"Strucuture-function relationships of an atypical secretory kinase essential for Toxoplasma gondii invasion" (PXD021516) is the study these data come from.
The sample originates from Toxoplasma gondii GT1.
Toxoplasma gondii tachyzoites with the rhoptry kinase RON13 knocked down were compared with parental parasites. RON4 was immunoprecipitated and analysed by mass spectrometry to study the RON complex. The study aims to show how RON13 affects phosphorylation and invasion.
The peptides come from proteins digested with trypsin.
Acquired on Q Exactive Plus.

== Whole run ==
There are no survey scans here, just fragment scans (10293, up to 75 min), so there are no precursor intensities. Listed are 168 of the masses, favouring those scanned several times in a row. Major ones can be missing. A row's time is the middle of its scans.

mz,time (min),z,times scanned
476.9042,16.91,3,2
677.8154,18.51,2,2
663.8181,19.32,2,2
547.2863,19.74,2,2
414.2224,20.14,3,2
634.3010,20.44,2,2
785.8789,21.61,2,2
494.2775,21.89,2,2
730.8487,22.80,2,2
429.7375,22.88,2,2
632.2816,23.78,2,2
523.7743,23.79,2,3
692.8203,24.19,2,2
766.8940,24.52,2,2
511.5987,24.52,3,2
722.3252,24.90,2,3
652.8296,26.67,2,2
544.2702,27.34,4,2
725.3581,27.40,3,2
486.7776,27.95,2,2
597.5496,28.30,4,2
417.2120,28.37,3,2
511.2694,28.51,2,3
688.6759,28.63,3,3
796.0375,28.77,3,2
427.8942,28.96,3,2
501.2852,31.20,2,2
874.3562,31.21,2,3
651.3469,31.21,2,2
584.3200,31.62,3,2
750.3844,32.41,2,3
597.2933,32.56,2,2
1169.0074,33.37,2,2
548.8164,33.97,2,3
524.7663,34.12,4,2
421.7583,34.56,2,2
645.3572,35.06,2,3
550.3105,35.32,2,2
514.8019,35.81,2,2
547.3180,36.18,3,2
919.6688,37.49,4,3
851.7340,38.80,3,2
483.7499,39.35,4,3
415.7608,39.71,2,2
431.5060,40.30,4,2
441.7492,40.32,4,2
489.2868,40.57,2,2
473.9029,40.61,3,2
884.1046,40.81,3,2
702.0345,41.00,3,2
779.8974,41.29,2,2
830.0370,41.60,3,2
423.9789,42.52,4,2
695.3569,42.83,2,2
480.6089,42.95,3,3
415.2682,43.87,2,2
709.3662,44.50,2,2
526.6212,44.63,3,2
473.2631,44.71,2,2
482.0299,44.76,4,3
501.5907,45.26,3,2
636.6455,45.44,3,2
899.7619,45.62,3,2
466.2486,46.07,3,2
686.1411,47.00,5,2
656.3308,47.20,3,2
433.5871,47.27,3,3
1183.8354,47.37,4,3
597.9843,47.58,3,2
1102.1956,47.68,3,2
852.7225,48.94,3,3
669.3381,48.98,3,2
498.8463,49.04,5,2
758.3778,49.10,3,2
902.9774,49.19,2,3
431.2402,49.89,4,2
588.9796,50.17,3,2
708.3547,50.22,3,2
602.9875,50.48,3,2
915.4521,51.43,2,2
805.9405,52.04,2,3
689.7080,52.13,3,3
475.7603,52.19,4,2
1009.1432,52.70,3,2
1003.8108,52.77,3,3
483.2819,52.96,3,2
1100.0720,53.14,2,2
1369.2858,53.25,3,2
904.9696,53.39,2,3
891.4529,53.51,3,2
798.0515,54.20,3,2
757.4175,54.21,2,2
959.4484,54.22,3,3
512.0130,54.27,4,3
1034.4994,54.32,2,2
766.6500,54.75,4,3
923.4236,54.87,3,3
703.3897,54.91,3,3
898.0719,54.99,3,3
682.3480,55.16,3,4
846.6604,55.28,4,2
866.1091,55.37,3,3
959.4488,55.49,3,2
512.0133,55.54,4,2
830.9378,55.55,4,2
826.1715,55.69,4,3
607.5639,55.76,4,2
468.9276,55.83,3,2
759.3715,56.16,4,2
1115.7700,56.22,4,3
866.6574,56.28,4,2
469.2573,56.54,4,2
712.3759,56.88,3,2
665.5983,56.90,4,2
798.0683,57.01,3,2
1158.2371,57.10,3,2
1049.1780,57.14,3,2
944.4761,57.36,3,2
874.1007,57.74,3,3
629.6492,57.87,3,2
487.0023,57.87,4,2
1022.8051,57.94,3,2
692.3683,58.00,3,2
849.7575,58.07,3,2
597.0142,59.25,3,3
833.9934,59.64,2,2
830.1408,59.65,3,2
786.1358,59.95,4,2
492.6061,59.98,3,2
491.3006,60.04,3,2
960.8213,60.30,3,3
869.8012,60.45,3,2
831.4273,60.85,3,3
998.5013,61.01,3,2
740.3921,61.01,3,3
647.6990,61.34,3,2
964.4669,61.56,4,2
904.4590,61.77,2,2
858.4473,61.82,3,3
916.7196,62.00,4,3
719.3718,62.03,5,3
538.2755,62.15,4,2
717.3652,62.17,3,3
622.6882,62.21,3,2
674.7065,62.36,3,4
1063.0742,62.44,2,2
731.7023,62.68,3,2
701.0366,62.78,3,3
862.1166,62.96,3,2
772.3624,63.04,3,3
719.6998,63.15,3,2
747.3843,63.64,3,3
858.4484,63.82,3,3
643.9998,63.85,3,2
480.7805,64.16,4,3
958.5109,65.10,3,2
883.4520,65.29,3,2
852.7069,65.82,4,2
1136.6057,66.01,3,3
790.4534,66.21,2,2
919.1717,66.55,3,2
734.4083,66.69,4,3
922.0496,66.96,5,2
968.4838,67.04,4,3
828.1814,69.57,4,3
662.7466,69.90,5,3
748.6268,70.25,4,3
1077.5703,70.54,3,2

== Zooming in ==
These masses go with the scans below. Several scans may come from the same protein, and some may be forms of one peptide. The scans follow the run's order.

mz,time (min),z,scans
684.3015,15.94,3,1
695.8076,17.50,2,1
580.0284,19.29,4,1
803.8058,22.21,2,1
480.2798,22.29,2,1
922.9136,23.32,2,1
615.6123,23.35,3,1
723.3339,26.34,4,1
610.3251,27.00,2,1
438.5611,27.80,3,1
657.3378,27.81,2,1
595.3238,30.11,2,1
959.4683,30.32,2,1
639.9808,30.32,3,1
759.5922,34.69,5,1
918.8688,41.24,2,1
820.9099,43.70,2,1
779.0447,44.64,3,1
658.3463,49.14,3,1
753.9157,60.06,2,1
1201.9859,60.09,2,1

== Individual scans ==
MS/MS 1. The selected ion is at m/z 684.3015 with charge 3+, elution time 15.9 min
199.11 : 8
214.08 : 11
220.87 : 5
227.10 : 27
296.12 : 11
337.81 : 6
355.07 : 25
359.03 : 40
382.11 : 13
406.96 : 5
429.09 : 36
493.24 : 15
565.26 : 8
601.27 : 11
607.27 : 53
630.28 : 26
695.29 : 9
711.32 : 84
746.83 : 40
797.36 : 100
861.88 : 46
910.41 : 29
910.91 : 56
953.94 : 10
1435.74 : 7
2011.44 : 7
Peptide candidates:
* GSSPETAPERGTGESDSSGSR 90%
Fragment assignments:
199.11 : 8 PE-CO internal
214.08 : 11 b3-H2O
220.87 : 5 ?
227.10 : 27 PE internal
296.12 : 11 y6-NH3++
337.81 : 6 ?
355.07 : 25 ?
359.03 : 40 ?
382.11 : 13 ?
406.96 : 5 ?
429.09 : 36 ?
493.24 : 15 y5
565.26 : 8 ?
601.27 : 11 ?
607.27 : 53 y18+++
630.28 : 26 b7
695.29 : 9 y7
711.32 : 84 y14++
746.83 : 40 y15++
797.36 : 100 y16++
861.88 : 46 y17++
910.41 : 29 y18++
910.91 : 56 y18++ isotope
953.94 : 10 y19++
1435.74 : 7 ?
2011.44 : 7 ?

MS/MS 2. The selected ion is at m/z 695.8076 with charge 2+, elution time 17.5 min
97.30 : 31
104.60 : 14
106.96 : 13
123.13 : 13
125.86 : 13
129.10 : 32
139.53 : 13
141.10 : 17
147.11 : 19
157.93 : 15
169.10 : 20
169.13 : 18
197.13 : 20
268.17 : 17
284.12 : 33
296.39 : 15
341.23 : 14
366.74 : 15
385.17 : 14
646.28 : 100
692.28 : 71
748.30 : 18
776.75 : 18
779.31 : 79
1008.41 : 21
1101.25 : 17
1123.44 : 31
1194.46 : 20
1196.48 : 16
Peptide candidates:
* VPADTQSPC(+57.02)C(+57.02)GAK 99%
Fragment assignments:
97.30 : 31 ?
104.60 : 14 ?
106.96 : 13 ?
123.13 : 13 ?
125.86 : 13 ?
129.10 : 32 y1-H2O
139.53 : 13 ?
141.10 : 17 PA-CO internal
147.11 : 19 y1
157.93 : 15 ?
169.10 : 20 PA internal
169.13 : 18 a2
197.13 : 20 b2
268.17 : 17 b3
284.12 : 33 PAD internal
296.39 : 15 ?
341.23 : 14 ?
366.74 : 15 ?
385.17 : 14 PADT internal
646.28 : 100 y12++
692.28 : 71 y6
748.30 : 18 ?
776.75 : 18 ?
779.31 : 79 y7
1008.41 : 21 y9
1101.25 : 17 ?
1123.44 : 31 y10
1194.46 : 20 y11
1196.48 : 16 ?

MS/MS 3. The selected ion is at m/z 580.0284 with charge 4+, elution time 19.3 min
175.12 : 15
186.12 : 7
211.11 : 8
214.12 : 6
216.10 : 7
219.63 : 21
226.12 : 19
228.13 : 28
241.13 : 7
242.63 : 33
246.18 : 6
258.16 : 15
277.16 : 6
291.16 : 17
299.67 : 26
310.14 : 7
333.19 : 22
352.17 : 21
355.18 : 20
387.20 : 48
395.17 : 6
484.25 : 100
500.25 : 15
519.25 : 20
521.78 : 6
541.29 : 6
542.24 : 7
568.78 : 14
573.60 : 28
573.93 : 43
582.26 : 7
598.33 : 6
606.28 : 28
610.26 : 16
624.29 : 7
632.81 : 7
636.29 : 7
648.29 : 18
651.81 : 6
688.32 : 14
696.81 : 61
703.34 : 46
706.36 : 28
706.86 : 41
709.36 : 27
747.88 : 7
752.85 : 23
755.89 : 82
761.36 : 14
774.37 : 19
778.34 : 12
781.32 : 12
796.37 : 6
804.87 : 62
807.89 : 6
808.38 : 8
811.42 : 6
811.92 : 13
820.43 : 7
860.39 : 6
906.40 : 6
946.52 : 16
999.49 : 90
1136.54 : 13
Peptide candidates:
* TREPPQSQEQHPQAPSGEGTR 99%
Fragment assignments:
175.12 : 15 y1
186.12 : 7 ?
211.11 : 8 ?
214.12 : 6 ?
216.10 : 7 QS internal
219.63 : 21 ?
226.12 : 19 PQ internal
228.13 : 28 ?
241.13 : 7 b2-NH3
242.63 : 33 b4++
246.18 : 6 ?
258.16 : 15 b2
277.16 : 6 ?
291.16 : 17 b5++
299.67 : 26 ?
310.14 : 7 ?
333.19 : 22 y3
352.17 : 21 y7++
355.18 : 20 b6++
387.20 : 48 b3
395.17 : 6 EQH internal
484.25 : 100 b4
500.25 : 15 y10++
519.25 : 20 y5
521.78 : 6 ?
541.29 : 6 ?
542.24 : 7 ?
568.78 : 14 y11++
573.60 : 28 ?
573.93 : 43 ?
582.26 : 7 ?
598.33 : 6 ?
606.28 : 28 y6
610.26 : 16 ?
624.29 : 7 y12-NH3++
632.81 : 7 y12++
636.29 : 7 ?
648.29 : 18 ?
651.81 : 6 ?
688.32 : 14 y13-H2O++
696.81 : 61 ?
703.34 : 46 y7
706.36 : 28 ?
706.86 : 41 ?
709.36 : 27 b6
747.88 : 7 ?
752.85 : 23 y14-NH3++
755.89 : 82 ?
761.36 : 14 y14++
774.37 : 19 y8
778.34 : 12 ?
781.32 : 12 ?
796.37 : 6 ?
804.87 : 62 y15++
807.89 : 6 b14++
808.38 : 8 b14++ isotope
811.42 : 6 ?
811.92 : 13 ?
820.43 : 7 ?
860.39 : 6 y16-NH3++
906.40 : 6 ?
946.52 : 16 ?
999.49 : 90 y10
1136.54 : 13 y11

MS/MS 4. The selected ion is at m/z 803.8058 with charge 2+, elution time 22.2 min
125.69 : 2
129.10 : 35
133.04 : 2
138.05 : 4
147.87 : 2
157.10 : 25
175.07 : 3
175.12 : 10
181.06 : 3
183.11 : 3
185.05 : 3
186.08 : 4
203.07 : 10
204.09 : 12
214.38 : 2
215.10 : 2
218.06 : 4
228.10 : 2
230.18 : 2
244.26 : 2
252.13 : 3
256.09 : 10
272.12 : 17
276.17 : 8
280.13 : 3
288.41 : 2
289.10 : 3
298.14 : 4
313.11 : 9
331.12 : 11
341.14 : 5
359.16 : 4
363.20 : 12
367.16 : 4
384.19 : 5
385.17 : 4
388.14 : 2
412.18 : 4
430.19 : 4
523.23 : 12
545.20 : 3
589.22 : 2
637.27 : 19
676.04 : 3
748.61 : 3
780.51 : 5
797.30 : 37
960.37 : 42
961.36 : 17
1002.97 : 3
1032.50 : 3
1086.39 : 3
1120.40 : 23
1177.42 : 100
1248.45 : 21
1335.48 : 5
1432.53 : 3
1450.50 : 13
Peptide candidates:
* GVDSAGC(+57.02)YC(+57.02)NC(+57.02)STR 99%
Fragment assignments:
125.69 : 2 ?
129.10 : 35 a2
133.04 : 2 immonium C(cam)
138.05 : 4 ?
147.87 : 2 ?
157.10 : 25 b2
175.07 : 3 DS-CO internal
175.12 : 10 y1
181.06 : 3 ?
183.11 : 3 ?
185.05 : 3 DS-H2O internal
186.08 : 4 ?
203.07 : 10 DS internal
204.09 : 12 ?
214.38 : 2 ?
215.10 : 2 VD internal
218.06 : 4 GC(+57.02) internal
228.10 : 2 ?
230.18 : 2 ?
244.26 : 2 ?
252.13 : 3 ?
256.09 : 10 ?
272.12 : 17 b3
276.17 : 8 y2
280.13 : 3 ?
288.41 : 2 ?
289.10 : 3 AGC(+57.02) internal
298.14 : 4 ?
313.11 : 9 ?
331.12 : 11 DSAG internal
341.14 : 5 b4-H2O
359.16 : 4 b4
363.20 : 12 y3
367.16 : 4 ?
384.19 : 5 ?
385.17 : 4 ?
388.14 : 2 ?
412.18 : 4 b5-H2O
430.19 : 4 b5
523.23 : 12 y4
545.20 : 3 ?
589.22 : 2 y9++
637.27 : 19 y5
676.04 : 3 ?
748.61 : 3 ?
780.51 : 5 ?
797.30 : 37 y6
960.37 : 42 y7
961.36 : 17 ?
1002.97 : 3 ?
1032.50 : 3 ?
1086.39 : 3 ?
1120.40 : 23 y8
1177.42 : 100 y9
1248.45 : 21 y10
1335.48 : 5 y11
1432.53 : 3 ?
1450.50 : 13 y12

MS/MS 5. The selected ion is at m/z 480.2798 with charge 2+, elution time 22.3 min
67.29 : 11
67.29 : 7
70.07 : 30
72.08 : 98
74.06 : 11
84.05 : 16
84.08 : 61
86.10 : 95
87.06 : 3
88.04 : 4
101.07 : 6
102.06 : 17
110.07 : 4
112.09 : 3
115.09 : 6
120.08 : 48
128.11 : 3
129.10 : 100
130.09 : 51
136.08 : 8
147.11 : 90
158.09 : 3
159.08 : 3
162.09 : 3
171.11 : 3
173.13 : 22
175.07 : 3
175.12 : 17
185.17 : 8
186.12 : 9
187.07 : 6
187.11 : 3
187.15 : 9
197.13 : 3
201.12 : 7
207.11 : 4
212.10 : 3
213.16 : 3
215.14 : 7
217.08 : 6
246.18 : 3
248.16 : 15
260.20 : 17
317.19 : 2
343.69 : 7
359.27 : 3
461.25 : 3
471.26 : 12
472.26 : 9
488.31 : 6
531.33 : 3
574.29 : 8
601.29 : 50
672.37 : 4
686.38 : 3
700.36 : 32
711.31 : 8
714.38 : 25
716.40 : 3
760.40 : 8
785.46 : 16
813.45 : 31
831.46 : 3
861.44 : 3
Peptide candidates:
* RDTVEVLK 90%
Fragment assignments:
67.29 : 11 ?
67.29 : 7 ?
70.07 : 30 ?
72.08 : 98 immonium V
74.06 : 11 immonium T
84.05 : 16 immonium E-H2O
84.08 : 61 immonium K-NH3
86.10 : 95 immonium L/I
87.06 : 3 ?
88.04 : 4 immonium D
101.07 : 6 ?
102.06 : 17 immonium E
110.07 : 4 ?
112.09 : 3 immonium R-NH3
115.09 : 6 ?
120.08 : 48 ?
128.11 : 3 ?
129.10 : 100 y1-H2O
130.09 : 51 y1-NH3
136.08 : 8 ?
147.11 : 90 y1
158.09 : 3 ?
159.08 : 3 ?
162.09 : 3 ?
171.11 : 3 ?
173.13 : 22 TV-CO internal
175.07 : 3 ?
175.12 : 17 ?
185.17 : 8 VL-CO internal
186.12 : 9 ?
187.07 : 6 ?
187.11 : 3 ?
187.15 : 9 ?
197.13 : 3 ?
201.12 : 7 TV internal
207.11 : 4 ?
212.10 : 3 ?
213.16 : 3 VL internal
215.14 : 7 ?
217.08 : 6 DT internal
246.18 : 3 ?
248.16 : 15 ?
260.20 : 17 y2
317.19 : 2 ?
343.69 : 7 ?
359.27 : 3 y3
461.25 : 3 ?
471.26 : 12 ?
472.26 : 9 b4
488.31 : 6 y4
531.33 : 3 ?
574.29 : 8 ?
601.29 : 50 b5
672.37 : 4 ?
686.38 : 3 ?
700.36 : 32 b6
711.31 : 8 ?
714.38 : 25 ?
716.40 : 3 ?
760.40 : 8 ?
785.46 : 16 a7
813.45 : 31 b7
831.46 : 3 ?
861.44 : 3 ?

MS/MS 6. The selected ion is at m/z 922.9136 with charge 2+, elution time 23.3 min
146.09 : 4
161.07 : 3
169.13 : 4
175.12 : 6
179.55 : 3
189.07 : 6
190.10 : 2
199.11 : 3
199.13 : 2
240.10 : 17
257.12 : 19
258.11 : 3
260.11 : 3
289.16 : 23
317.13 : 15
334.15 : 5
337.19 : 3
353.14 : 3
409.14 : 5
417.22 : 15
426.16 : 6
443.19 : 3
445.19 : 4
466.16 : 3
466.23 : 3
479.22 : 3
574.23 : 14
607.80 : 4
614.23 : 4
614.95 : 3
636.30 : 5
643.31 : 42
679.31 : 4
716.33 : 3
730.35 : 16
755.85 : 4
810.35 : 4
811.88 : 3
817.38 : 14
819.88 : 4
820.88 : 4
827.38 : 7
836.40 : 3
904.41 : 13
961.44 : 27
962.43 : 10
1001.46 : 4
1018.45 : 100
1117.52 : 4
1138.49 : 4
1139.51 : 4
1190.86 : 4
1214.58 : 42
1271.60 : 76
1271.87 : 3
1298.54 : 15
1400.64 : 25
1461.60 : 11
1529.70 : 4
Peptide candidates:
* GMQQEGPVGGSSSPEQGGR 99%
Fragment assignments:
146.09 : 4 ?
161.07 : 3 a2
169.13 : 4 ?
175.12 : 6 y1
179.55 : 3 ?
189.07 : 6 b2
190.10 : 2 ?
199.11 : 3 ?
199.13 : 2 ?
240.10 : 17 QE-H2O internal
257.12 : 19 QQ internal
258.11 : 3 QE internal
260.11 : 3 MQ internal
289.16 : 23 y3
317.13 : 15 b3
334.15 : 5 ?
337.19 : 3 ?
353.14 : 3 ?
409.14 : 5 ?
417.22 : 15 y4
426.16 : 6 ?
443.19 : 3 ?
445.19 : 4 b4
466.16 : 3 ?
466.23 : 3 ?
479.22 : 3 ?
574.23 : 14 b5
607.80 : 4 y13++
614.23 : 4 b6-NH3
614.95 : 3 ?
636.30 : 5 y14++
643.31 : 42 y6
679.31 : 4 ?
716.33 : 3 ?
730.35 : 16 y7
755.85 : 4 y16-H2O++
810.35 : 4 b8-NH3
811.88 : 3 ?
817.38 : 14 y8
819.88 : 4 y17-H2O++
820.88 : 4 ?
827.38 : 7 b8
836.40 : 3 ?
904.41 : 13 y9
961.44 : 27 y10
962.43 : 10 ?
1001.46 : 4 ?
1018.45 : 100 y11
1117.52 : 4 y12
1138.49 : 4 ?
1139.51 : 4 ?
1190.86 : 4 ?
1214.58 : 42 y13
1271.60 : 76 y14
1271.87 : 3 ?
1298.54 : 15 ?
1400.64 : 25 y15
1461.60 : 11 ?
1529.70 : 4 ?

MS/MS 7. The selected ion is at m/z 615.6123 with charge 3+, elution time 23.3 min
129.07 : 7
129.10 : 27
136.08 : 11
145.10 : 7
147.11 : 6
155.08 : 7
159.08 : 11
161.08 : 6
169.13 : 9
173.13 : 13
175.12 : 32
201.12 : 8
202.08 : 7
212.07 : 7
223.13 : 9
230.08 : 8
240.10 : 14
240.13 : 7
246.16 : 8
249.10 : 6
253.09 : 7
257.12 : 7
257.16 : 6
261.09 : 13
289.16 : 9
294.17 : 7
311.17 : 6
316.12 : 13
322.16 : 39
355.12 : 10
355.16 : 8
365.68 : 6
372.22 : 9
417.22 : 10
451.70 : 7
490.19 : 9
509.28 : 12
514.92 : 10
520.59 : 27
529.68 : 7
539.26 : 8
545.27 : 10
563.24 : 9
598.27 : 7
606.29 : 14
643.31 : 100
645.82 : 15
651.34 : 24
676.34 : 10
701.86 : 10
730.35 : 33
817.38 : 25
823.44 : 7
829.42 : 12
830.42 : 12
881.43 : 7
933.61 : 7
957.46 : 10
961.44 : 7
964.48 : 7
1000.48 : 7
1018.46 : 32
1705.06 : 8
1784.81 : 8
Same neutral mass as scan 6, at another charge and at about the same time. Shared peaks include scan 6's y1, y3, y4, y6, y7, y8, y10 and y11.
Peptide candidates:
* GMQQEGPVGGSSSPEQGGR 90%
Fragment assignments:
129.07 : 7 ?
129.10 : 27 ?
136.08 : 11 ?
145.10 : 7 ?
147.11 : 6 ?
155.08 : 7 ?
159.08 : 11 ?
161.08 : 6 a2
169.13 : 9 ?
173.13 : 13 ?
175.12 : 32 y1
201.12 : 8 ?
202.08 : 7 GGS internal
212.07 : 7 ?
223.13 : 9 ?
230.08 : 8 ?
240.10 : 14 ?
240.13 : 7 ?
246.16 : 8 ?
249.10 : 6 ?
253.09 : 7 ?
257.12 : 7 ?
257.16 : 6 ?
261.09 : 13 ?
289.16 : 9 y3
294.17 : 7 ?
311.17 : 6 GPVG internal
316.12 : 13 ?
322.16 : 39 y6++
355.12 : 10 ?
355.16 : 8 PEQ internal
365.68 : 6 y7++
372.22 : 9 ?
417.22 : 10 y4
451.70 : 7 ?
490.19 : 9 ?
509.28 : 12 ?
514.92 : 10 ?
520.59 : 27 ?
529.68 : 7 ?
539.26 : 8 ?
545.27 : 10 ?
563.24 : 9 ?
598.27 : 7 ?
606.29 : 14 ?
643.31 : 100 y6
645.82 : 15 ?
651.34 : 24 ?
676.34 : 10 ?
701.86 : 10 ?
730.35 : 33 y7
817.38 : 25 y8
823.44 : 7 ?
829.42 : 12 ?
830.42 : 12 ?
881.43 : 7 ?
933.61 : 7 ?
957.46 : 10 ?
961.44 : 7 y10
964.48 : 7 ?
1000.48 : 7 ?
1018.46 : 32 y11
1705.06 : 8 ?
1784.81 : 8 ?

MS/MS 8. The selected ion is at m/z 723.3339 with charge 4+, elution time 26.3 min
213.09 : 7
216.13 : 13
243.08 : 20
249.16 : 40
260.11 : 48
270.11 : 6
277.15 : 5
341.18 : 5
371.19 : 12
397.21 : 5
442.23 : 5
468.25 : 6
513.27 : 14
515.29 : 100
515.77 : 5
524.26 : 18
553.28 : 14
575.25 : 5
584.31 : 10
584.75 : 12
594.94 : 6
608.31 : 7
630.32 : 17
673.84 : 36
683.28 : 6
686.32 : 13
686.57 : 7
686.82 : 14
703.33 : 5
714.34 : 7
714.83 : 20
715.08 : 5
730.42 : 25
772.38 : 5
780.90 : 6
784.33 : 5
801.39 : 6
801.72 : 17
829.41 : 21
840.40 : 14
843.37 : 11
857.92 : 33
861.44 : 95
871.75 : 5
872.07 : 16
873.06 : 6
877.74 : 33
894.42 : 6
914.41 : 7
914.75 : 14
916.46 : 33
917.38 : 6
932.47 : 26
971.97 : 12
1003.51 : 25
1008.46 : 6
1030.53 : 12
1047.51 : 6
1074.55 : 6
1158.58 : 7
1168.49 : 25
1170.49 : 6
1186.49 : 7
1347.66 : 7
Peptide candidates:
* MQNDSEDKIDGPDVSTQNGESKPGSVR 99%
Fragment assignments:
213.09 : 7 PD internal
216.13 : 13 SK internal
243.08 : 20 b2-NH3
249.16 : 40 ?
260.11 : 48 b2
270.11 : 6 DGP internal
277.15 : 5 ?
341.18 : 5 PGSV internal
371.19 : 12 ?
397.21 : 5 ?
442.23 : 5 ESKP internal
468.25 : 6 ?
513.27 : 14 ?
515.29 : 100 y5
515.77 : 5 y10++
524.26 : 18 ?
553.28 : 14 y16+++
575.25 : 5 ?
584.31 : 10 ?
584.75 : 12 ?
594.94 : 6 ?
608.31 : 7 ?
630.32 : 17 y12++
673.84 : 36 y13++
683.28 : 6 ?
686.32 : 13 ?
686.57 : 7 ?
686.82 : 14 ?
703.33 : 5 ?
714.34 : 7 ?
714.83 : 20 ?
715.08 : 5 ?
730.42 : 25 y7
772.38 : 5 y22+++
780.90 : 6 ?
784.33 : 5 ?
801.39 : 6 y23+++
801.72 : 17 y23+++ isotope
829.41 : 21 y16++
840.40 : 14 ?
843.37 : 11 ?
857.92 : 33 y17++
861.44 : 95 ?
871.75 : 5 ?
872.07 : 16 ?
873.06 : 6 b25+++
877.74 : 33 y25+++
894.42 : 6 ?
914.41 : 7 ?
914.75 : 14 ?
916.46 : 33 ?
917.38 : 6 ?
932.47 : 26 ?
971.97 : 12 y19++
1003.51 : 25 ?
1008.46 : 6 ?
1030.53 : 12 y10
1047.51 : 6 ?
1074.55 : 6 ?
1158.58 : 7 y11
1168.49 : 25 ?
1170.49 : 6 ?
1186.49 : 7 ?
1347.66 : 7 ?

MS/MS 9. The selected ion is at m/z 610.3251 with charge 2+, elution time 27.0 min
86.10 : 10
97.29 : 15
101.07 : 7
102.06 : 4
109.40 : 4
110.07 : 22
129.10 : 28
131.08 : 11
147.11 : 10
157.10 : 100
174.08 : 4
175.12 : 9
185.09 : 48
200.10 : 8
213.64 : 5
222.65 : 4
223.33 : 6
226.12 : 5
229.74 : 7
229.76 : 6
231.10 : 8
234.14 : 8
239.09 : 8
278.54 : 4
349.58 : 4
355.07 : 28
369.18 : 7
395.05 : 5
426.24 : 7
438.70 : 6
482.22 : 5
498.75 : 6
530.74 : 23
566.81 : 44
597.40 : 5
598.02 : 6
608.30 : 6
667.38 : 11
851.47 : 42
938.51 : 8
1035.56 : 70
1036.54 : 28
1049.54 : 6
Peptide candidates:
* SPPSPSPLQGPR 99%
Fragment assignments:
86.10 : 10 immonium L/I
97.29 : 15 ?
101.07 : 7 immonium Q
102.06 : 4 ?
109.40 : 4 ?
110.07 : 22 ?
129.10 : 28 ?
131.08 : 11 ?
147.11 : 10 ?
157.10 : 100 a2
174.08 : 4 ?
175.12 : 9 y1
185.09 : 48 b2
200.10 : 8 ?
213.64 : 5 ?
222.65 : 4 ?
223.33 : 6 ?
226.12 : 5 ?
229.74 : 7 ?
229.76 : 6 ?
231.10 : 8 ?
234.14 : 8 ?
239.09 : 8 ?
278.54 : 4 ?
349.58 : 4 ?
355.07 : 28 ?
369.18 : 7 b4
395.05 : 5 ?
426.24 : 7 y8++
438.70 : 6 ?
482.22 : 5 ?
498.75 : 6 ?
530.74 : 23 ?
566.81 : 44 y11++
597.40 : 5 ?
598.02 : 6 ?
608.30 : 6 ?
667.38 : 11 y6
851.47 : 42 y8
938.51 : 8 y9
1035.56 : 70 y10
1036.54 : 28 ?
1049.54 : 6 ?

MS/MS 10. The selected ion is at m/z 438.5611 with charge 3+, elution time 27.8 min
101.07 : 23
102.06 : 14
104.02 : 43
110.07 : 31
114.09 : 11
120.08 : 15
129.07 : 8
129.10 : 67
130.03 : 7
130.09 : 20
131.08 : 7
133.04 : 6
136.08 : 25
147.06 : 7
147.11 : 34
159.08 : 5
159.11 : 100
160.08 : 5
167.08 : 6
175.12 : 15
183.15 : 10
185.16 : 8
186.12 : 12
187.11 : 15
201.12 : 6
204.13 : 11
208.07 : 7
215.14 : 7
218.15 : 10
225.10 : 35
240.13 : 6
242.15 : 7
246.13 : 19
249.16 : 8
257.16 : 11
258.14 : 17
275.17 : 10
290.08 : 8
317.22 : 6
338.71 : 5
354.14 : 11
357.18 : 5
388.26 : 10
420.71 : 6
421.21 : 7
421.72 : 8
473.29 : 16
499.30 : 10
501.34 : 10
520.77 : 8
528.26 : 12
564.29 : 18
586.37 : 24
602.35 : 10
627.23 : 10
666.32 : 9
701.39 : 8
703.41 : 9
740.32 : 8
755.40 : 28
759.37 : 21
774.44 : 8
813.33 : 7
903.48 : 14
Peptide candidates:
* SVSHEASDLLQK 99%
Fragment assignments:
101.07 : 23 immonium Q
102.06 : 14 immonium E
104.02 : 43 ?
110.07 : 31 immonium H
114.09 : 11 ?
120.08 : 15 ?
129.07 : 8 ?
129.10 : 67 y1-H2O
130.03 : 7 ?
130.09 : 20 y1-NH3
131.08 : 7 ?
133.04 : 6 ?
136.08 : 25 ?
147.06 : 7 ?
147.11 : 34 y1
159.08 : 5 ?
159.11 : 100 a2
160.08 : 5 ?
167.08 : 6 ?
175.12 : 15 ?
183.15 : 10 ?
185.16 : 8 ?
186.12 : 12 ?
187.11 : 15 b2
201.12 : 6 ?
204.13 : 11 ?
208.07 : 7 ?
215.14 : 7 ?
218.15 : 10 ?
225.10 : 35 ?
240.13 : 6 ?
242.15 : 7 ?
246.13 : 19 ?
249.16 : 8 ?
257.16 : 11 y2-H2O
258.14 : 17 y2-NH3
275.17 : 10 y2
290.08 : 8 ?
317.22 : 6 ?
338.71 : 5 ?
354.14 : 11 SHE internal
357.18 : 5 ?
388.26 : 10 y3
420.71 : 6 ?
421.21 : 7 ?
421.72 : 8 ?
473.29 : 16 ?
499.30 : 10 ?
501.34 : 10 y4
520.77 : 8 y9++
528.26 : 12 ?
564.29 : 18 y10++
586.37 : 24 ?
602.35 : 10 ?
627.23 : 10 ?
666.32 : 9 ?
701.39 : 8 ?
703.41 : 9 ?
740.32 : 8 ?
755.40 : 28 ?
759.37 : 21 ?
774.44 : 8 y7
813.33 : 7 b8
903.48 : 14 y8

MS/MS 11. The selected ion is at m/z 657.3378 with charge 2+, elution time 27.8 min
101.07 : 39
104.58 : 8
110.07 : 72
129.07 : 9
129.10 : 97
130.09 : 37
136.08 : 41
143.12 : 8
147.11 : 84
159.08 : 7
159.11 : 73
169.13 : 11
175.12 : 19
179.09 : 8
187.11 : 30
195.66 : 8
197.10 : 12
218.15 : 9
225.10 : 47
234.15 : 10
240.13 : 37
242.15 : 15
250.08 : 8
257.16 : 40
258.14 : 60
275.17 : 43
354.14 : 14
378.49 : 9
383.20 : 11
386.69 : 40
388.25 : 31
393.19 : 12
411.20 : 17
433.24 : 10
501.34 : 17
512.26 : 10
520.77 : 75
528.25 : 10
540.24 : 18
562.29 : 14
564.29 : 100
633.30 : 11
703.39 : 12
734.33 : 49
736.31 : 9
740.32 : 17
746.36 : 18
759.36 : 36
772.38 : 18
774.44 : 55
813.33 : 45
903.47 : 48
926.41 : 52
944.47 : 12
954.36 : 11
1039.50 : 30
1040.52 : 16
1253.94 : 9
The same neutral mass as scan 10, in a different charge state and at about the same time. The peaks in common include scan 10's y1, y2, y3, y4, y7, y8, y9++ and y10++.
Peptide candidates:
* SVSHEASDLLQK 99%
Fragment assignments:
101.07 : 39 immonium Q
104.58 : 8 ?
110.07 : 72 immonium H
129.07 : 9 ?
129.10 : 97 y1-H2O
130.09 : 37 y1-NH3
136.08 : 41 ?
143.12 : 8 ?
147.11 : 84 y1
159.08 : 7 AS internal
159.11 : 73 a2
169.13 : 11 ?
175.12 : 19 ?
179.09 : 8 ?
187.11 : 30 b2
195.66 : 8 ?
197.10 : 12 SH-CO internal
218.15 : 9 ?
225.10 : 47 SH internal
234.15 : 10 ?
240.13 : 37 ?
242.15 : 15 LQ internal
250.08 : 8 ?
257.16 : 40 y2-H2O
258.14 : 60 y2-NH3
275.17 : 43 y2
354.14 : 14 SHE internal
378.49 : 9 ?
383.20 : 11 a4
386.69 : 40 ?
388.25 : 31 y3
393.19 : 12 b4-H2O
411.20 : 17 b4
433.24 : 10 ?
501.34 : 17 y4
512.26 : 10 y9-NH3++
520.77 : 75 y9++
528.25 : 10 ?
540.24 : 18 b5
562.29 : 14 ?
564.29 : 100 y10++
633.30 : 11 ?
703.39 : 12 y6
734.33 : 49 ?
736.31 : 9 ?
740.32 : 17 ?
746.36 : 18 ?
759.36 : 36 ?
772.38 : 18 ?
774.44 : 55 y7
813.33 : 45 b8
903.47 : 48 y8
926.41 : 52 b9
944.47 : 12 ?
954.36 : 11 ?
1039.50 : 30 b10
1040.52 : 16 y9
1253.94 : 9 ?

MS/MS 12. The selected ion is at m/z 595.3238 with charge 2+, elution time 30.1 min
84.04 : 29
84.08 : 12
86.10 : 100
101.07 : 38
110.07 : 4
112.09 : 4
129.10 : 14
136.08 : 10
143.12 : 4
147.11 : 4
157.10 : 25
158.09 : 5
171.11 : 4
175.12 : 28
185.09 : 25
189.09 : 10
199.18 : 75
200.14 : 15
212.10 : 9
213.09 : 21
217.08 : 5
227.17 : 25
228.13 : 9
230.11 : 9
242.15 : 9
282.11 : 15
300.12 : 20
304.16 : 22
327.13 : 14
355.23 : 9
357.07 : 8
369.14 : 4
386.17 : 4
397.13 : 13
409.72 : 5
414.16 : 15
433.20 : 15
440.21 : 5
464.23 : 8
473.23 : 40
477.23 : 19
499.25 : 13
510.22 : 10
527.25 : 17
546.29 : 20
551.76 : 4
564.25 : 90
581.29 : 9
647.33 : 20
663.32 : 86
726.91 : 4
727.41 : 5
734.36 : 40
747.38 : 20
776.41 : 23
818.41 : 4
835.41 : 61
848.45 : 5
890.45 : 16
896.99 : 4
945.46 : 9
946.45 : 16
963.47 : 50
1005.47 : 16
Peptide candidates:
* LLQTSTLEER 99%
Fragment assignments:
84.04 : 29 immonium E-H2O
84.08 : 12 ?
86.10 : 100 immonium L/I
101.07 : 38 immonium Q
110.07 : 4 ?
112.09 : 4 immonium R-NH3
129.10 : 14 ?
136.08 : 10 ?
143.12 : 4 ?
147.11 : 4 ?
157.10 : 25 ?
158.09 : 5 y1-NH3
171.11 : 4 ?
175.12 : 28 y1
185.09 : 25 ?
189.09 : 10 TS internal
199.18 : 75 a2
200.14 : 15 ?
212.10 : 9 QT-H2O internal
213.09 : 21 ?
217.08 : 5 ?
227.17 : 25 b2
228.13 : 9 ?
230.11 : 9 QT internal
242.15 : 9 LQ internal
282.11 : 15 ?
300.12 : 20 ?
304.16 : 22 y2
327.13 : 14 ?
355.23 : 9 b3
357.07 : 8 ?
369.14 : 4 ?
386.17 : 4 ?
397.13 : 13 ?
409.72 : 5 ?
414.16 : 15 ?
433.20 : 15 y3
440.21 : 5 ?
464.23 : 8 ?
473.23 : 40 y8-H2O++
477.23 : 19 ?
499.25 : 13 ?
510.22 : 10 ?
527.25 : 17 ?
546.29 : 20 y4
551.76 : 4 ?
564.25 : 90 ?
581.29 : 9 ?
647.33 : 20 y5
663.32 : 86 ?
726.91 : 4 ?
727.41 : 5 ?
734.36 : 40 y6
747.38 : 20 ?
776.41 : 23 ?
818.41 : 4 ?
835.41 : 61 y7
848.45 : 5 ?
890.45 : 16 ?
896.99 : 4 ?
945.46 : 9 y8-H2O
946.45 : 16 y8-NH3
963.47 : 50 y8
1005.47 : 16 ?

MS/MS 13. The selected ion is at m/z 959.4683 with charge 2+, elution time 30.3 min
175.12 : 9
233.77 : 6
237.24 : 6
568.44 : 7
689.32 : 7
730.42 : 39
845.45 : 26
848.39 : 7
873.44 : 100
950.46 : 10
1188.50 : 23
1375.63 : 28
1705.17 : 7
Peptide candidates:
* GDLTRPSGSSDDASQVLGR 90%
Fragment assignments:
175.12 : 9 y1
233.77 : 6 ?
237.24 : 6 ?
568.44 : 7 ?
689.32 : 7 ?
730.42 : 39 y7
845.45 : 26 y8
848.39 : 7 ?
873.44 : 100 y17++
950.46 : 10 p-H2O++
1188.50 : 23 b12
1375.63 : 28 y14
1705.17 : 7 ?

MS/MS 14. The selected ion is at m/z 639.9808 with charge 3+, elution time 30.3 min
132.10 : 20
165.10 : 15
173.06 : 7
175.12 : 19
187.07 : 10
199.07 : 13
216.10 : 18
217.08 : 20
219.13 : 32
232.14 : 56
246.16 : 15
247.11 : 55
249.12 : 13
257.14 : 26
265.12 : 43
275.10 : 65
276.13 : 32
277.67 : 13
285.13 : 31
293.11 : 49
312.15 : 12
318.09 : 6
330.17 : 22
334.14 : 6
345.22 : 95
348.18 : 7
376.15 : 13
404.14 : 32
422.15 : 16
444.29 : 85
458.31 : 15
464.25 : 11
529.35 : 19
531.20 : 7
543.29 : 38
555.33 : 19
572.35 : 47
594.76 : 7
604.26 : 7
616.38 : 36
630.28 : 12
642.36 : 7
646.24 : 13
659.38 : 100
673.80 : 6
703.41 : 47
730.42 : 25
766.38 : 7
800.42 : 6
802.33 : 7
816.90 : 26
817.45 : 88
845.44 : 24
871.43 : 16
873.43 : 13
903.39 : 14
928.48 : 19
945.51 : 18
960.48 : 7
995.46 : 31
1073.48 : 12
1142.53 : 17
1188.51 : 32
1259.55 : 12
The same neutral mass as scan 13, at another charge and at about the same time. Shared peaks include scan 13's b12, y1, y7, y8 and y17++.
Peptide candidates:
* GDLTRPSGSSDDASQVLGR 99%
Fragment assignments:
132.10 : 20 ?
165.10 : 15 ?
173.06 : 7 b2
175.12 : 19 y1
187.07 : 10 ?
199.07 : 13 ?
216.10 : 18 SQ internal
217.08 : 20 ?
219.13 : 32 ?
232.14 : 56 y2
246.16 : 15 ?
247.11 : 55 ?
249.12 : 13 ?
257.14 : 26 ?
265.12 : 43 ?
275.10 : 65 ?
276.13 : 32 ?
277.67 : 13 ?
285.13 : 31 ?
293.11 : 49 ?
312.15 : 12 DLT-H2O internal
318.09 : 6 SDD internal
330.17 : 22 DLT internal
334.14 : 6 ?
345.22 : 95 y3
348.18 : 7 ?
376.15 : 13 ?
404.14 : 32 ?
422.15 : 16 ?
444.29 : 85 y4
458.31 : 15 ?
464.25 : 11 ?
529.35 : 19 ?
531.20 : 7 PSGSSD internal
543.29 : 38 b5
555.33 : 19 y5-NH3
572.35 : 47 y5
594.76 : 7 b12++
604.26 : 7 ?
616.38 : 36 ?
630.28 : 12 b13++
642.36 : 7 y6-NH3
646.24 : 13 ?
659.38 : 100 y6
673.80 : 6 b14++
703.41 : 47 ?
730.42 : 25 y7
766.38 : 7 y15++
800.42 : 6 ?
802.33 : 7 ?
816.90 : 26 y16++
817.45 : 88 ?
845.44 : 24 y8
871.43 : 16 b9
873.43 : 13 y17++
903.39 : 14 ?
928.48 : 19 ?
945.51 : 18 ?
960.48 : 7 y9
995.46 : 31 ?
1073.48 : 12 b11
1142.53 : 17 ?
1188.51 : 32 b12
1259.55 : 12 b13
Probably mixed in: ADFQNSSAIVAR, charge 2, m/z 639.83; its peaks: 187.07 (b2), 246.16 (y2), 334.14 (b3), 458.31 (y4), 529.35 (y5), 616.38 (y6), 703.41 (y7), 817.45 (y8), 945.51 (y9)

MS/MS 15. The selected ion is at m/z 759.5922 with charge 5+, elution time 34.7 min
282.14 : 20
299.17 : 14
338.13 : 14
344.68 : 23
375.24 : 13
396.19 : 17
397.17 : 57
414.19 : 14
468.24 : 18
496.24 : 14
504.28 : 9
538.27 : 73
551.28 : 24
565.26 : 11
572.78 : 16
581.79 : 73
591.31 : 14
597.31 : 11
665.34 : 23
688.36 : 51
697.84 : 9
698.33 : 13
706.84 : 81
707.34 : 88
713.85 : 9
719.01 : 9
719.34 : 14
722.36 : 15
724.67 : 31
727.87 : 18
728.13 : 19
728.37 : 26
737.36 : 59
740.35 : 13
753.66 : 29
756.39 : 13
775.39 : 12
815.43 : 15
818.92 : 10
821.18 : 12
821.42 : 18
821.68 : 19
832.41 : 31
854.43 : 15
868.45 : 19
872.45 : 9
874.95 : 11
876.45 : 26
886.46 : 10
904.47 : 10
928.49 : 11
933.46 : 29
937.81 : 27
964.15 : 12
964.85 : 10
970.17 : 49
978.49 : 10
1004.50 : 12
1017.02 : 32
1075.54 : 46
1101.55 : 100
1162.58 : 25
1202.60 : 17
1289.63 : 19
Peptide candidates:
* QGLDVSASKPPPSPASGGKPVEAPLHSTPATGSPSETVR 99%
Fragment assignments:
282.14 : 20 b3-NH3
299.17 : 14 b3
338.13 : 14 ?
344.68 : 23 y6++
375.24 : 13 y3
396.19 : 17 b4-H2O
397.17 : 57 b4-NH3
414.19 : 14 b4
468.24 : 18 ?
496.24 : 14 b5-NH3
504.28 : 9 y4
538.27 : 73 ?
551.28 : 24 y11++
565.26 : 11 ?
572.78 : 16 ?
581.79 : 73 ?
591.31 : 14 y5
597.31 : 11 ?
665.34 : 23 ?
688.36 : 51 y6
697.84 : 9 ?
698.33 : 13 ?
706.84 : 81 ?
707.34 : 88 ?
713.85 : 9 y14++
719.01 : 9 ?
719.34 : 14 ?
722.36 : 15 ?
724.67 : 31 ?
727.87 : 18 ?
728.13 : 19 ?
728.37 : 26 ?
737.36 : 59 ?
740.35 : 13 b8-H2O
753.66 : 29 ?
756.39 : 13 ?
775.39 : 12 y7
815.43 : 15 ?
818.92 : 10 y16++
821.18 : 12 ?
821.42 : 18 ?
821.68 : 19 ?
832.41 : 31 y8
854.43 : 15 y17++
868.45 : 19 b9-H2O
872.45 : 9 b19-H2O++
874.95 : 11 ?
876.45 : 26 ?
886.46 : 10 b9
904.47 : 10 ?
928.49 : 11 ?
933.46 : 29 y9
937.81 : 27 y29+++
964.15 : 12 ?
964.85 : 10 ?
970.17 : 49 y30+++
978.49 : 10 ?
1004.50 : 12 y10
1017.02 : 32 y20++
1075.54 : 46 ?
1101.55 : 100 y11
1162.58 : 25 ?
1202.60 : 17 y12
1289.63 : 19 y13

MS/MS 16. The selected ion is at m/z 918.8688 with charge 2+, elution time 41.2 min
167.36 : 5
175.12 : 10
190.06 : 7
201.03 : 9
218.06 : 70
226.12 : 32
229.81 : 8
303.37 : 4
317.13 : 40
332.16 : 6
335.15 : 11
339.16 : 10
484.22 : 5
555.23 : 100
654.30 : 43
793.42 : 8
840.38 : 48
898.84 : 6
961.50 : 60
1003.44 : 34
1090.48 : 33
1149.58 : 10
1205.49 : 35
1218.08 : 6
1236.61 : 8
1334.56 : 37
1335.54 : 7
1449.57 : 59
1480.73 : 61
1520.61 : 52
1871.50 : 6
Peptide candidates:
* GC(+57.02)VADEDSYWVGYC(+57.02)R 99%
Fragment assignments:
167.36 : 5 ?
175.12 : 10 y1
190.06 : 7 a2
201.03 : 9 ?
218.06 : 70 b2
226.12 : 32 ?
229.81 : 8 ?
303.37 : 4 ?
317.13 : 40 b3
332.16 : 6 ?
335.15 : 11 y2
339.16 : 10 ?
484.22 : 5 ?
555.23 : 100 y4
654.30 : 43 y5
793.42 : 8 ?
840.38 : 48 y6
898.84 : 6 ?
961.50 : 60 ?
1003.44 : 34 y7
1090.48 : 33 y8
1149.58 : 10 ?
1205.49 : 35 y9
1218.08 : 6 ?
1236.61 : 8 ?
1334.56 : 37 y10
1335.54 : 7 ?
1449.57 : 59 y11
1480.73 : 61 ?
1520.61 : 52 y12
1871.50 : 6 ?
Probably mixed in: GPTTPFSSTPAPYSAISR, charge 2, m/z 918.96; its peaks: 793.42 (y7), 961.50 (y9), 1149.58 (y11), 1480.73 (y14)

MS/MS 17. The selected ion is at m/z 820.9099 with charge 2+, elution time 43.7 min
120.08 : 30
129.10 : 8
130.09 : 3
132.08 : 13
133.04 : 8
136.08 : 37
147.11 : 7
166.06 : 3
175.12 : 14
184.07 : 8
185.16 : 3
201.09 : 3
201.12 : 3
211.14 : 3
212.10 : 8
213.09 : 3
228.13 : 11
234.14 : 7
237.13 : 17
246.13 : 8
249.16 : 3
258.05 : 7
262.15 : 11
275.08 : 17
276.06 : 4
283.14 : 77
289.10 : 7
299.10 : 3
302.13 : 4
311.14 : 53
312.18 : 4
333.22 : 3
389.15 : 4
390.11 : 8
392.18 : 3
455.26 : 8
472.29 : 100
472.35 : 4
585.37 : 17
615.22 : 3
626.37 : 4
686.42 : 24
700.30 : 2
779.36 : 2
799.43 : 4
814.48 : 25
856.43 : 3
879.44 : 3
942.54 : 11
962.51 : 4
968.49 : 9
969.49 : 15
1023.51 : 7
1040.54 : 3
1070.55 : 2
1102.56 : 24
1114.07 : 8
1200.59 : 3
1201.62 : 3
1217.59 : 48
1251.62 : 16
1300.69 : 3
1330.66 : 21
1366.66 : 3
Peptide candidates:
* FYIDC(+57.02)QQTLPLSR 99%
Fragment assignments:
120.08 : 30 immonium F
129.10 : 8 ?
130.09 : 3 ?
132.08 : 13 ?
133.04 : 8 immonium C(cam)
136.08 : 37 immonium Y
147.11 : 7 ?
166.06 : 3 ?
175.12 : 14 y1
184.07 : 8 ?
185.16 : 3 ?
201.09 : 3 ?
201.12 : 3 LS internal
211.14 : 3 LP internal
212.10 : 8 ?
213.09 : 3 ?
228.13 : 11 ?
234.14 : 7 ?
237.13 : 17 ?
246.13 : 8 ?
249.16 : 3 ?
258.05 : 7 ?
262.15 : 11 y2
275.08 : 17 ?
276.06 : 4 DC(+57.02) internal
283.14 : 77 a2
289.10 : 7 C(+57.02)Q internal
299.10 : 3 ?
302.13 : 4 ?
311.14 : 53 b2
312.18 : 4 ?
333.22 : 3 ?
389.15 : 4 IDC(+57.02) internal
390.11 : 8 ?
392.18 : 3 YID internal
455.26 : 8 y4-NH3
472.29 : 100 y4
472.35 : 4 ?
585.37 : 17 y5
615.22 : 3 ?
626.37 : 4 ?
686.42 : 24 y6
700.30 : 2 ?
779.36 : 2 ?
799.43 : 4 ?
814.48 : 25 y7
856.43 : 3 ?
879.44 : 3 ?
942.54 : 11 y8
962.51 : 4 ?
968.49 : 9 ?
969.49 : 15 ?
1023.51 : 7 ?
1040.54 : 3 ?
1070.55 : 2 ?
1102.56 : 24 y9
1114.07 : 8 ?
1200.59 : 3 ?
1201.62 : 3 ?
1217.59 : 48 y10
1251.62 : 16 ?
1300.69 : 3 ?
1330.66 : 21 y11
1366.66 : 3 ?

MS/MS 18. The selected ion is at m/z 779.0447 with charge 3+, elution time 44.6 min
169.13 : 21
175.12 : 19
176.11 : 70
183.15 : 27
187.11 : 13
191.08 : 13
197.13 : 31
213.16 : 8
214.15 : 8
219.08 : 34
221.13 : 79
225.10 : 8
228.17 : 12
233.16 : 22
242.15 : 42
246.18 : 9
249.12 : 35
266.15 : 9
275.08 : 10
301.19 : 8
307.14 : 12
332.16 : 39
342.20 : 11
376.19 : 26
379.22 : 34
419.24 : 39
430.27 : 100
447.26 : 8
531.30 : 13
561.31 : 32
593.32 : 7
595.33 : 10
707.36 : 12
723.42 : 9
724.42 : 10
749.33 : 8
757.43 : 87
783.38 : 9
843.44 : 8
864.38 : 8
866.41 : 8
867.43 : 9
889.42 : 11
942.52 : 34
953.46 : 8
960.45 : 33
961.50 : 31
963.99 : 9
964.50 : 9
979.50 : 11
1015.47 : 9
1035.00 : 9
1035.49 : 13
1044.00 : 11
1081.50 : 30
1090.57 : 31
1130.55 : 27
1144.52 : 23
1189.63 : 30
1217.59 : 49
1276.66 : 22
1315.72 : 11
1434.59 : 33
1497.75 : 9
Peptide candidates:
* FTC(+57.02)NQTGLHSVEGFPVMPSVK 99%
Fragment assignments:
169.13 : 21 ?
175.12 : 19 ?
176.11 : 70 ?
183.15 : 27 ?
187.11 : 13 ?
191.08 : 13 ?
197.13 : 31 ?
213.16 : 8 ?
214.15 : 8 ?
219.08 : 34 ?
221.13 : 79 a2
225.10 : 8 ?
228.17 : 12 y2-H2O
233.16 : 22 ?
242.15 : 42 ?
246.18 : 9 y2
249.12 : 35 b2
266.15 : 9 ?
275.08 : 10 ?
301.19 : 8 ?
307.14 : 12 ?
332.16 : 39 ?
342.20 : 11 ?
376.19 : 26 ?
379.22 : 34 y7++
419.24 : 39 ?
430.27 : 100 y4
447.26 : 8 ?
531.30 : 13 ?
561.31 : 32 y5
593.32 : 7 ?
595.33 : 10 y11++
707.36 : 12 y13++
723.42 : 9 ?
724.42 : 10 ?
749.33 : 8 ?
757.43 : 87 y7
783.38 : 9 ?
843.44 : 8 ?
864.38 : 8 ?
866.41 : 8 ?
867.43 : 9 ?
889.42 : 11 ?
942.52 : 34 ?
953.46 : 8 ?
960.45 : 33 ?
961.50 : 31 y9
963.99 : 9 y18++
964.50 : 9 ?
979.50 : 11 ?
1015.47 : 9 ?
1035.00 : 9 y19-H2O++
1035.49 : 13 y19-NH3++
1044.00 : 11 y19++
1081.50 : 30 ?
1090.57 : 31 y10
1130.55 : 27 ?
1144.52 : 23 ?
1189.63 : 30 y11
1217.59 : 49 ?
1276.66 : 22 y12
1315.72 : 11 ?
1434.59 : 33 ?
1497.75 : 9 ?

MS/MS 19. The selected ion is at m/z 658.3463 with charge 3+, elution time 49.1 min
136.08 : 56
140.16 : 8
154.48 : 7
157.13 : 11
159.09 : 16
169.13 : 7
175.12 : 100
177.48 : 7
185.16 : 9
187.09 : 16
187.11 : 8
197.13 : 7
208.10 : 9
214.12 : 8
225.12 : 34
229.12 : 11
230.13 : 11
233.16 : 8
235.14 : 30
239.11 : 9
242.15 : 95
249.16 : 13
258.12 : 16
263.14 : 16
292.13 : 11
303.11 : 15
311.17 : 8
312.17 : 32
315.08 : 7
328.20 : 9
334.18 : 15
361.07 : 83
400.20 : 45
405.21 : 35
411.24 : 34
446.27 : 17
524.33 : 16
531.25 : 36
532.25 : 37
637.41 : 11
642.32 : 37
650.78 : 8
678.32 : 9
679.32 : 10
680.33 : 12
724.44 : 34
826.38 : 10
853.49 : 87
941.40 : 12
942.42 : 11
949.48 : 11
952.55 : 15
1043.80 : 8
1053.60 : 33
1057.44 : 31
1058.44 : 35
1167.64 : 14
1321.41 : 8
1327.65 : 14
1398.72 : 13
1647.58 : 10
Peptide candidates:
* LQYVAAC(+57.02)NTVESLLVHR 99%
Fragment assignments:
136.08 : 56 immonium Y
140.16 : 8 ?
154.48 : 7 ?
157.13 : 11 ?
159.09 : 16 ?
169.13 : 7 ?
175.12 : 100 y1
177.48 : 7 ?
185.16 : 9 ?
187.09 : 16 ?
187.11 : 8 ?
197.13 : 7 ?
208.10 : 9 ?
214.12 : 8 ?
225.12 : 34 b2-NH3
229.12 : 11 VE internal
230.13 : 11 ?
233.16 : 8 ?
235.14 : 30 YV-CO internal
239.11 : 9 ?
242.15 : 95 b2
249.16 : 13 ?
258.12 : 16 ?
263.14 : 16 YV internal
292.13 : 11 QY internal
303.11 : 15 AAC(+57.02) internal
311.17 : 8 ?
312.17 : 32 y2
315.08 : 7 ?
328.20 : 9 ?
334.18 : 15 YVA internal
361.07 : 83 ?
400.20 : 45 ?
405.21 : 35 b3
411.24 : 34 y3
446.27 : 17 ?
524.33 : 16 y4
531.25 : 36 ?
532.25 : 37 ?
637.41 : 11 y5
642.32 : 37 ?
650.78 : 8 ?
678.32 : 9 ?
679.32 : 10 ?
680.33 : 12 ?
724.44 : 34 y6
826.38 : 10 ?
853.49 : 87 y7
941.40 : 12 ?
942.42 : 11 ?
949.48 : 11 ?
952.55 : 15 y8
1043.80 : 8 ?
1053.60 : 33 y9
1057.44 : 31 ?
1058.44 : 35 ?
1167.64 : 14 y10
1321.41 : 8 ?
1327.65 : 14 y11
1398.72 : 13 y12
1647.58 : 10 ?

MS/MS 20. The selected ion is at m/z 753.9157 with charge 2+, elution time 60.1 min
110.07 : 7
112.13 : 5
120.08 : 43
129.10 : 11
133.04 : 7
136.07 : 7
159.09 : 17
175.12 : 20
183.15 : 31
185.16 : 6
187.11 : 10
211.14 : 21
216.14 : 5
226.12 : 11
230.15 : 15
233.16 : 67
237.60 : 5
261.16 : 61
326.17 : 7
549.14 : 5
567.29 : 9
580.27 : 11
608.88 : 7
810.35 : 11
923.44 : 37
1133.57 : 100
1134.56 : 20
Peptide candidates:
* FLIPILTEEFER 99%
Fragment assignments:
110.07 : 7 ?
112.13 : 5 ?
120.08 : 43 immonium F
129.10 : 11 ?
133.04 : 7 ?
136.07 : 7 ?
159.09 : 17 ?
175.12 : 20 y1
183.15 : 31 IP-CO internal
185.16 : 6 ?
187.11 : 10 ?
211.14 : 21 IP internal
216.14 : 5 ?
226.12 : 11 ?
230.15 : 15 ?
233.16 : 67 a2
237.60 : 5 ?
261.16 : 61 b2
326.17 : 7 ?
549.14 : 5 ?
567.29 : 9 y9++
580.27 : 11 y4
608.88 : 7 ?
810.35 : 11 y6
923.44 : 37 y7
1133.57 : 100 y9
1134.56 : 20 ?

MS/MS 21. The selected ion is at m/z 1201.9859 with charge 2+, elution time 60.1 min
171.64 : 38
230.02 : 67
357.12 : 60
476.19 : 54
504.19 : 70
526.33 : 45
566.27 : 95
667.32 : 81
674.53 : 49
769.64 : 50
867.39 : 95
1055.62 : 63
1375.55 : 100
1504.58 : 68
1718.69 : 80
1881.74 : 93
Peptide candidates:
* EGMGFYDVEDMFDAETPMYR 90%
Fragment assignments:
171.64 : 38 ?
230.02 : 67 ?
357.12 : 60 b4-H2O
476.19 : 54 ?
504.19 : 70 b5-H2O
526.33 : 45 ?
566.27 : 95 y4
667.32 : 81 y5
674.53 : 49 ?
769.64 : 50 ?
867.39 : 95 y7
1055.62 : 63 ?
1375.55 : 100 y11
1504.58 : 68 y12
1718.69 : 80 y14
1881.74 : 93 y15

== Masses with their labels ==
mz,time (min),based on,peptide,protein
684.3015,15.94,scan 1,GSSPETAPERGTGESDSSGSR,Transmembrane protein (S7UH01)
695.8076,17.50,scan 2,VPADTQSPC(+57.02)C(+57.02)GAK,Transmembrane protein (S7UH01)
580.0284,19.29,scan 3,TREPPQSQEQHPQAPSGEGTR,Transmembrane protein (S7UH01)
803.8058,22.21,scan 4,GVDSAGC(+57.02)YC(+57.02)NC(+57.02)STR,glutamate-5-semialdehyde dehydrogenase (A0A125YZ40)
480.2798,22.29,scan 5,RDTVEVLK,Uncharacterized protein (S7ULD1)
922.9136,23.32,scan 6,GMQQEGPVGGSSSPEQGGR,Transmembrane protein (S7UH01)
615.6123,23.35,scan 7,GMQQEGPVGGSSSPEQGGR,Transmembrane protein (S7UH01)
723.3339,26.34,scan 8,MQNDSEDKIDGPDVSTQNGESKPGSVR,glutamate-5-semialdehyde dehydrogenase (A0A125YZ40)
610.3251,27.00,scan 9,SPPSPSPLQGPR,Transmembrane protein (S7UH01)
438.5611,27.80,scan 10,SVSHEASDLLQK,Putative lanp (S7V3U0)
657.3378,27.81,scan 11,SVSHEASDLLQK,Putative lanp (S7V3U0)
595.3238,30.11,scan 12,LLQTSTLEER,glutamate-5-semialdehyde dehydrogenase (A0A125YZ40)
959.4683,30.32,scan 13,GDLTRPSGSSDDASQVLGR,Transmembrane protein (S7UH01)
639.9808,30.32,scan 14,GDLTRPSGSSDDASQVLGR,Transmembrane protein (S7UH01)
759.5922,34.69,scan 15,QGLDVSASKPPPSPASGGKPVEAPLHSTPATGSPSETVR,Transmembrane protein (S7UH01)
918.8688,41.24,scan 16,GC(+57.02)VADEDSYWVGYC(+57.02)R,Uncharacterized protein (S7ULD1)
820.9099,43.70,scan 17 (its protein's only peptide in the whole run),FYIDC(+57.02)QQTLPLSR,H/ACA ribonucleoprotein complex subunit (A0A125YY65) (rests on one peptide)
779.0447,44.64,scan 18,FTC(+57.02)NQTGLHSVEGFPVMPSVK,Putative lanp (S7V3U0)
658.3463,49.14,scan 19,LQYVAAC(+57.02)NTVESLLVHR,glutamate-5-semialdehyde dehydrogenase (A0A125YZ40)
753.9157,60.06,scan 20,FLIPILTEEFER,HEAT repeat-containing protein (S7UI98)
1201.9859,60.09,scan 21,EGMGFYDVEDMFDAETPMYR,Uncharacterized protein (S7ULD1)

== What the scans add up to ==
- Scans 1, 2, 3, 6, 7, 9, 13, 14 and 15: 7 peptides of Transmembrane protein (TGGT1_220240, S7UH01). These scans cover residues 125-145, 183-253, 275-286, 340-358 and 495-515 of its 526 residues.
- Scans 4, 8, 12 and 19: 4 peptides of glutamate-5-semialdehyde dehydrogenase (TGGT1_270550, A0A125YZ40). These scans cover residues 22-48, 60-69, 297-313 and 416-429 of its 502 residues.
- Scans 5, 16 and 21: 3 peptides of Uncharacterized protein (TGGT1_316250, S7ULD1). These scans cover residues 159-166, 180-194 and 237-256 of its 394 residues.
- Scans 10, 11 and 18: 2 peptides of Putative lanp (TGGT1_271810, S7V3U0). These scans cover residues 56-67 and 74-94 of its 283 residues.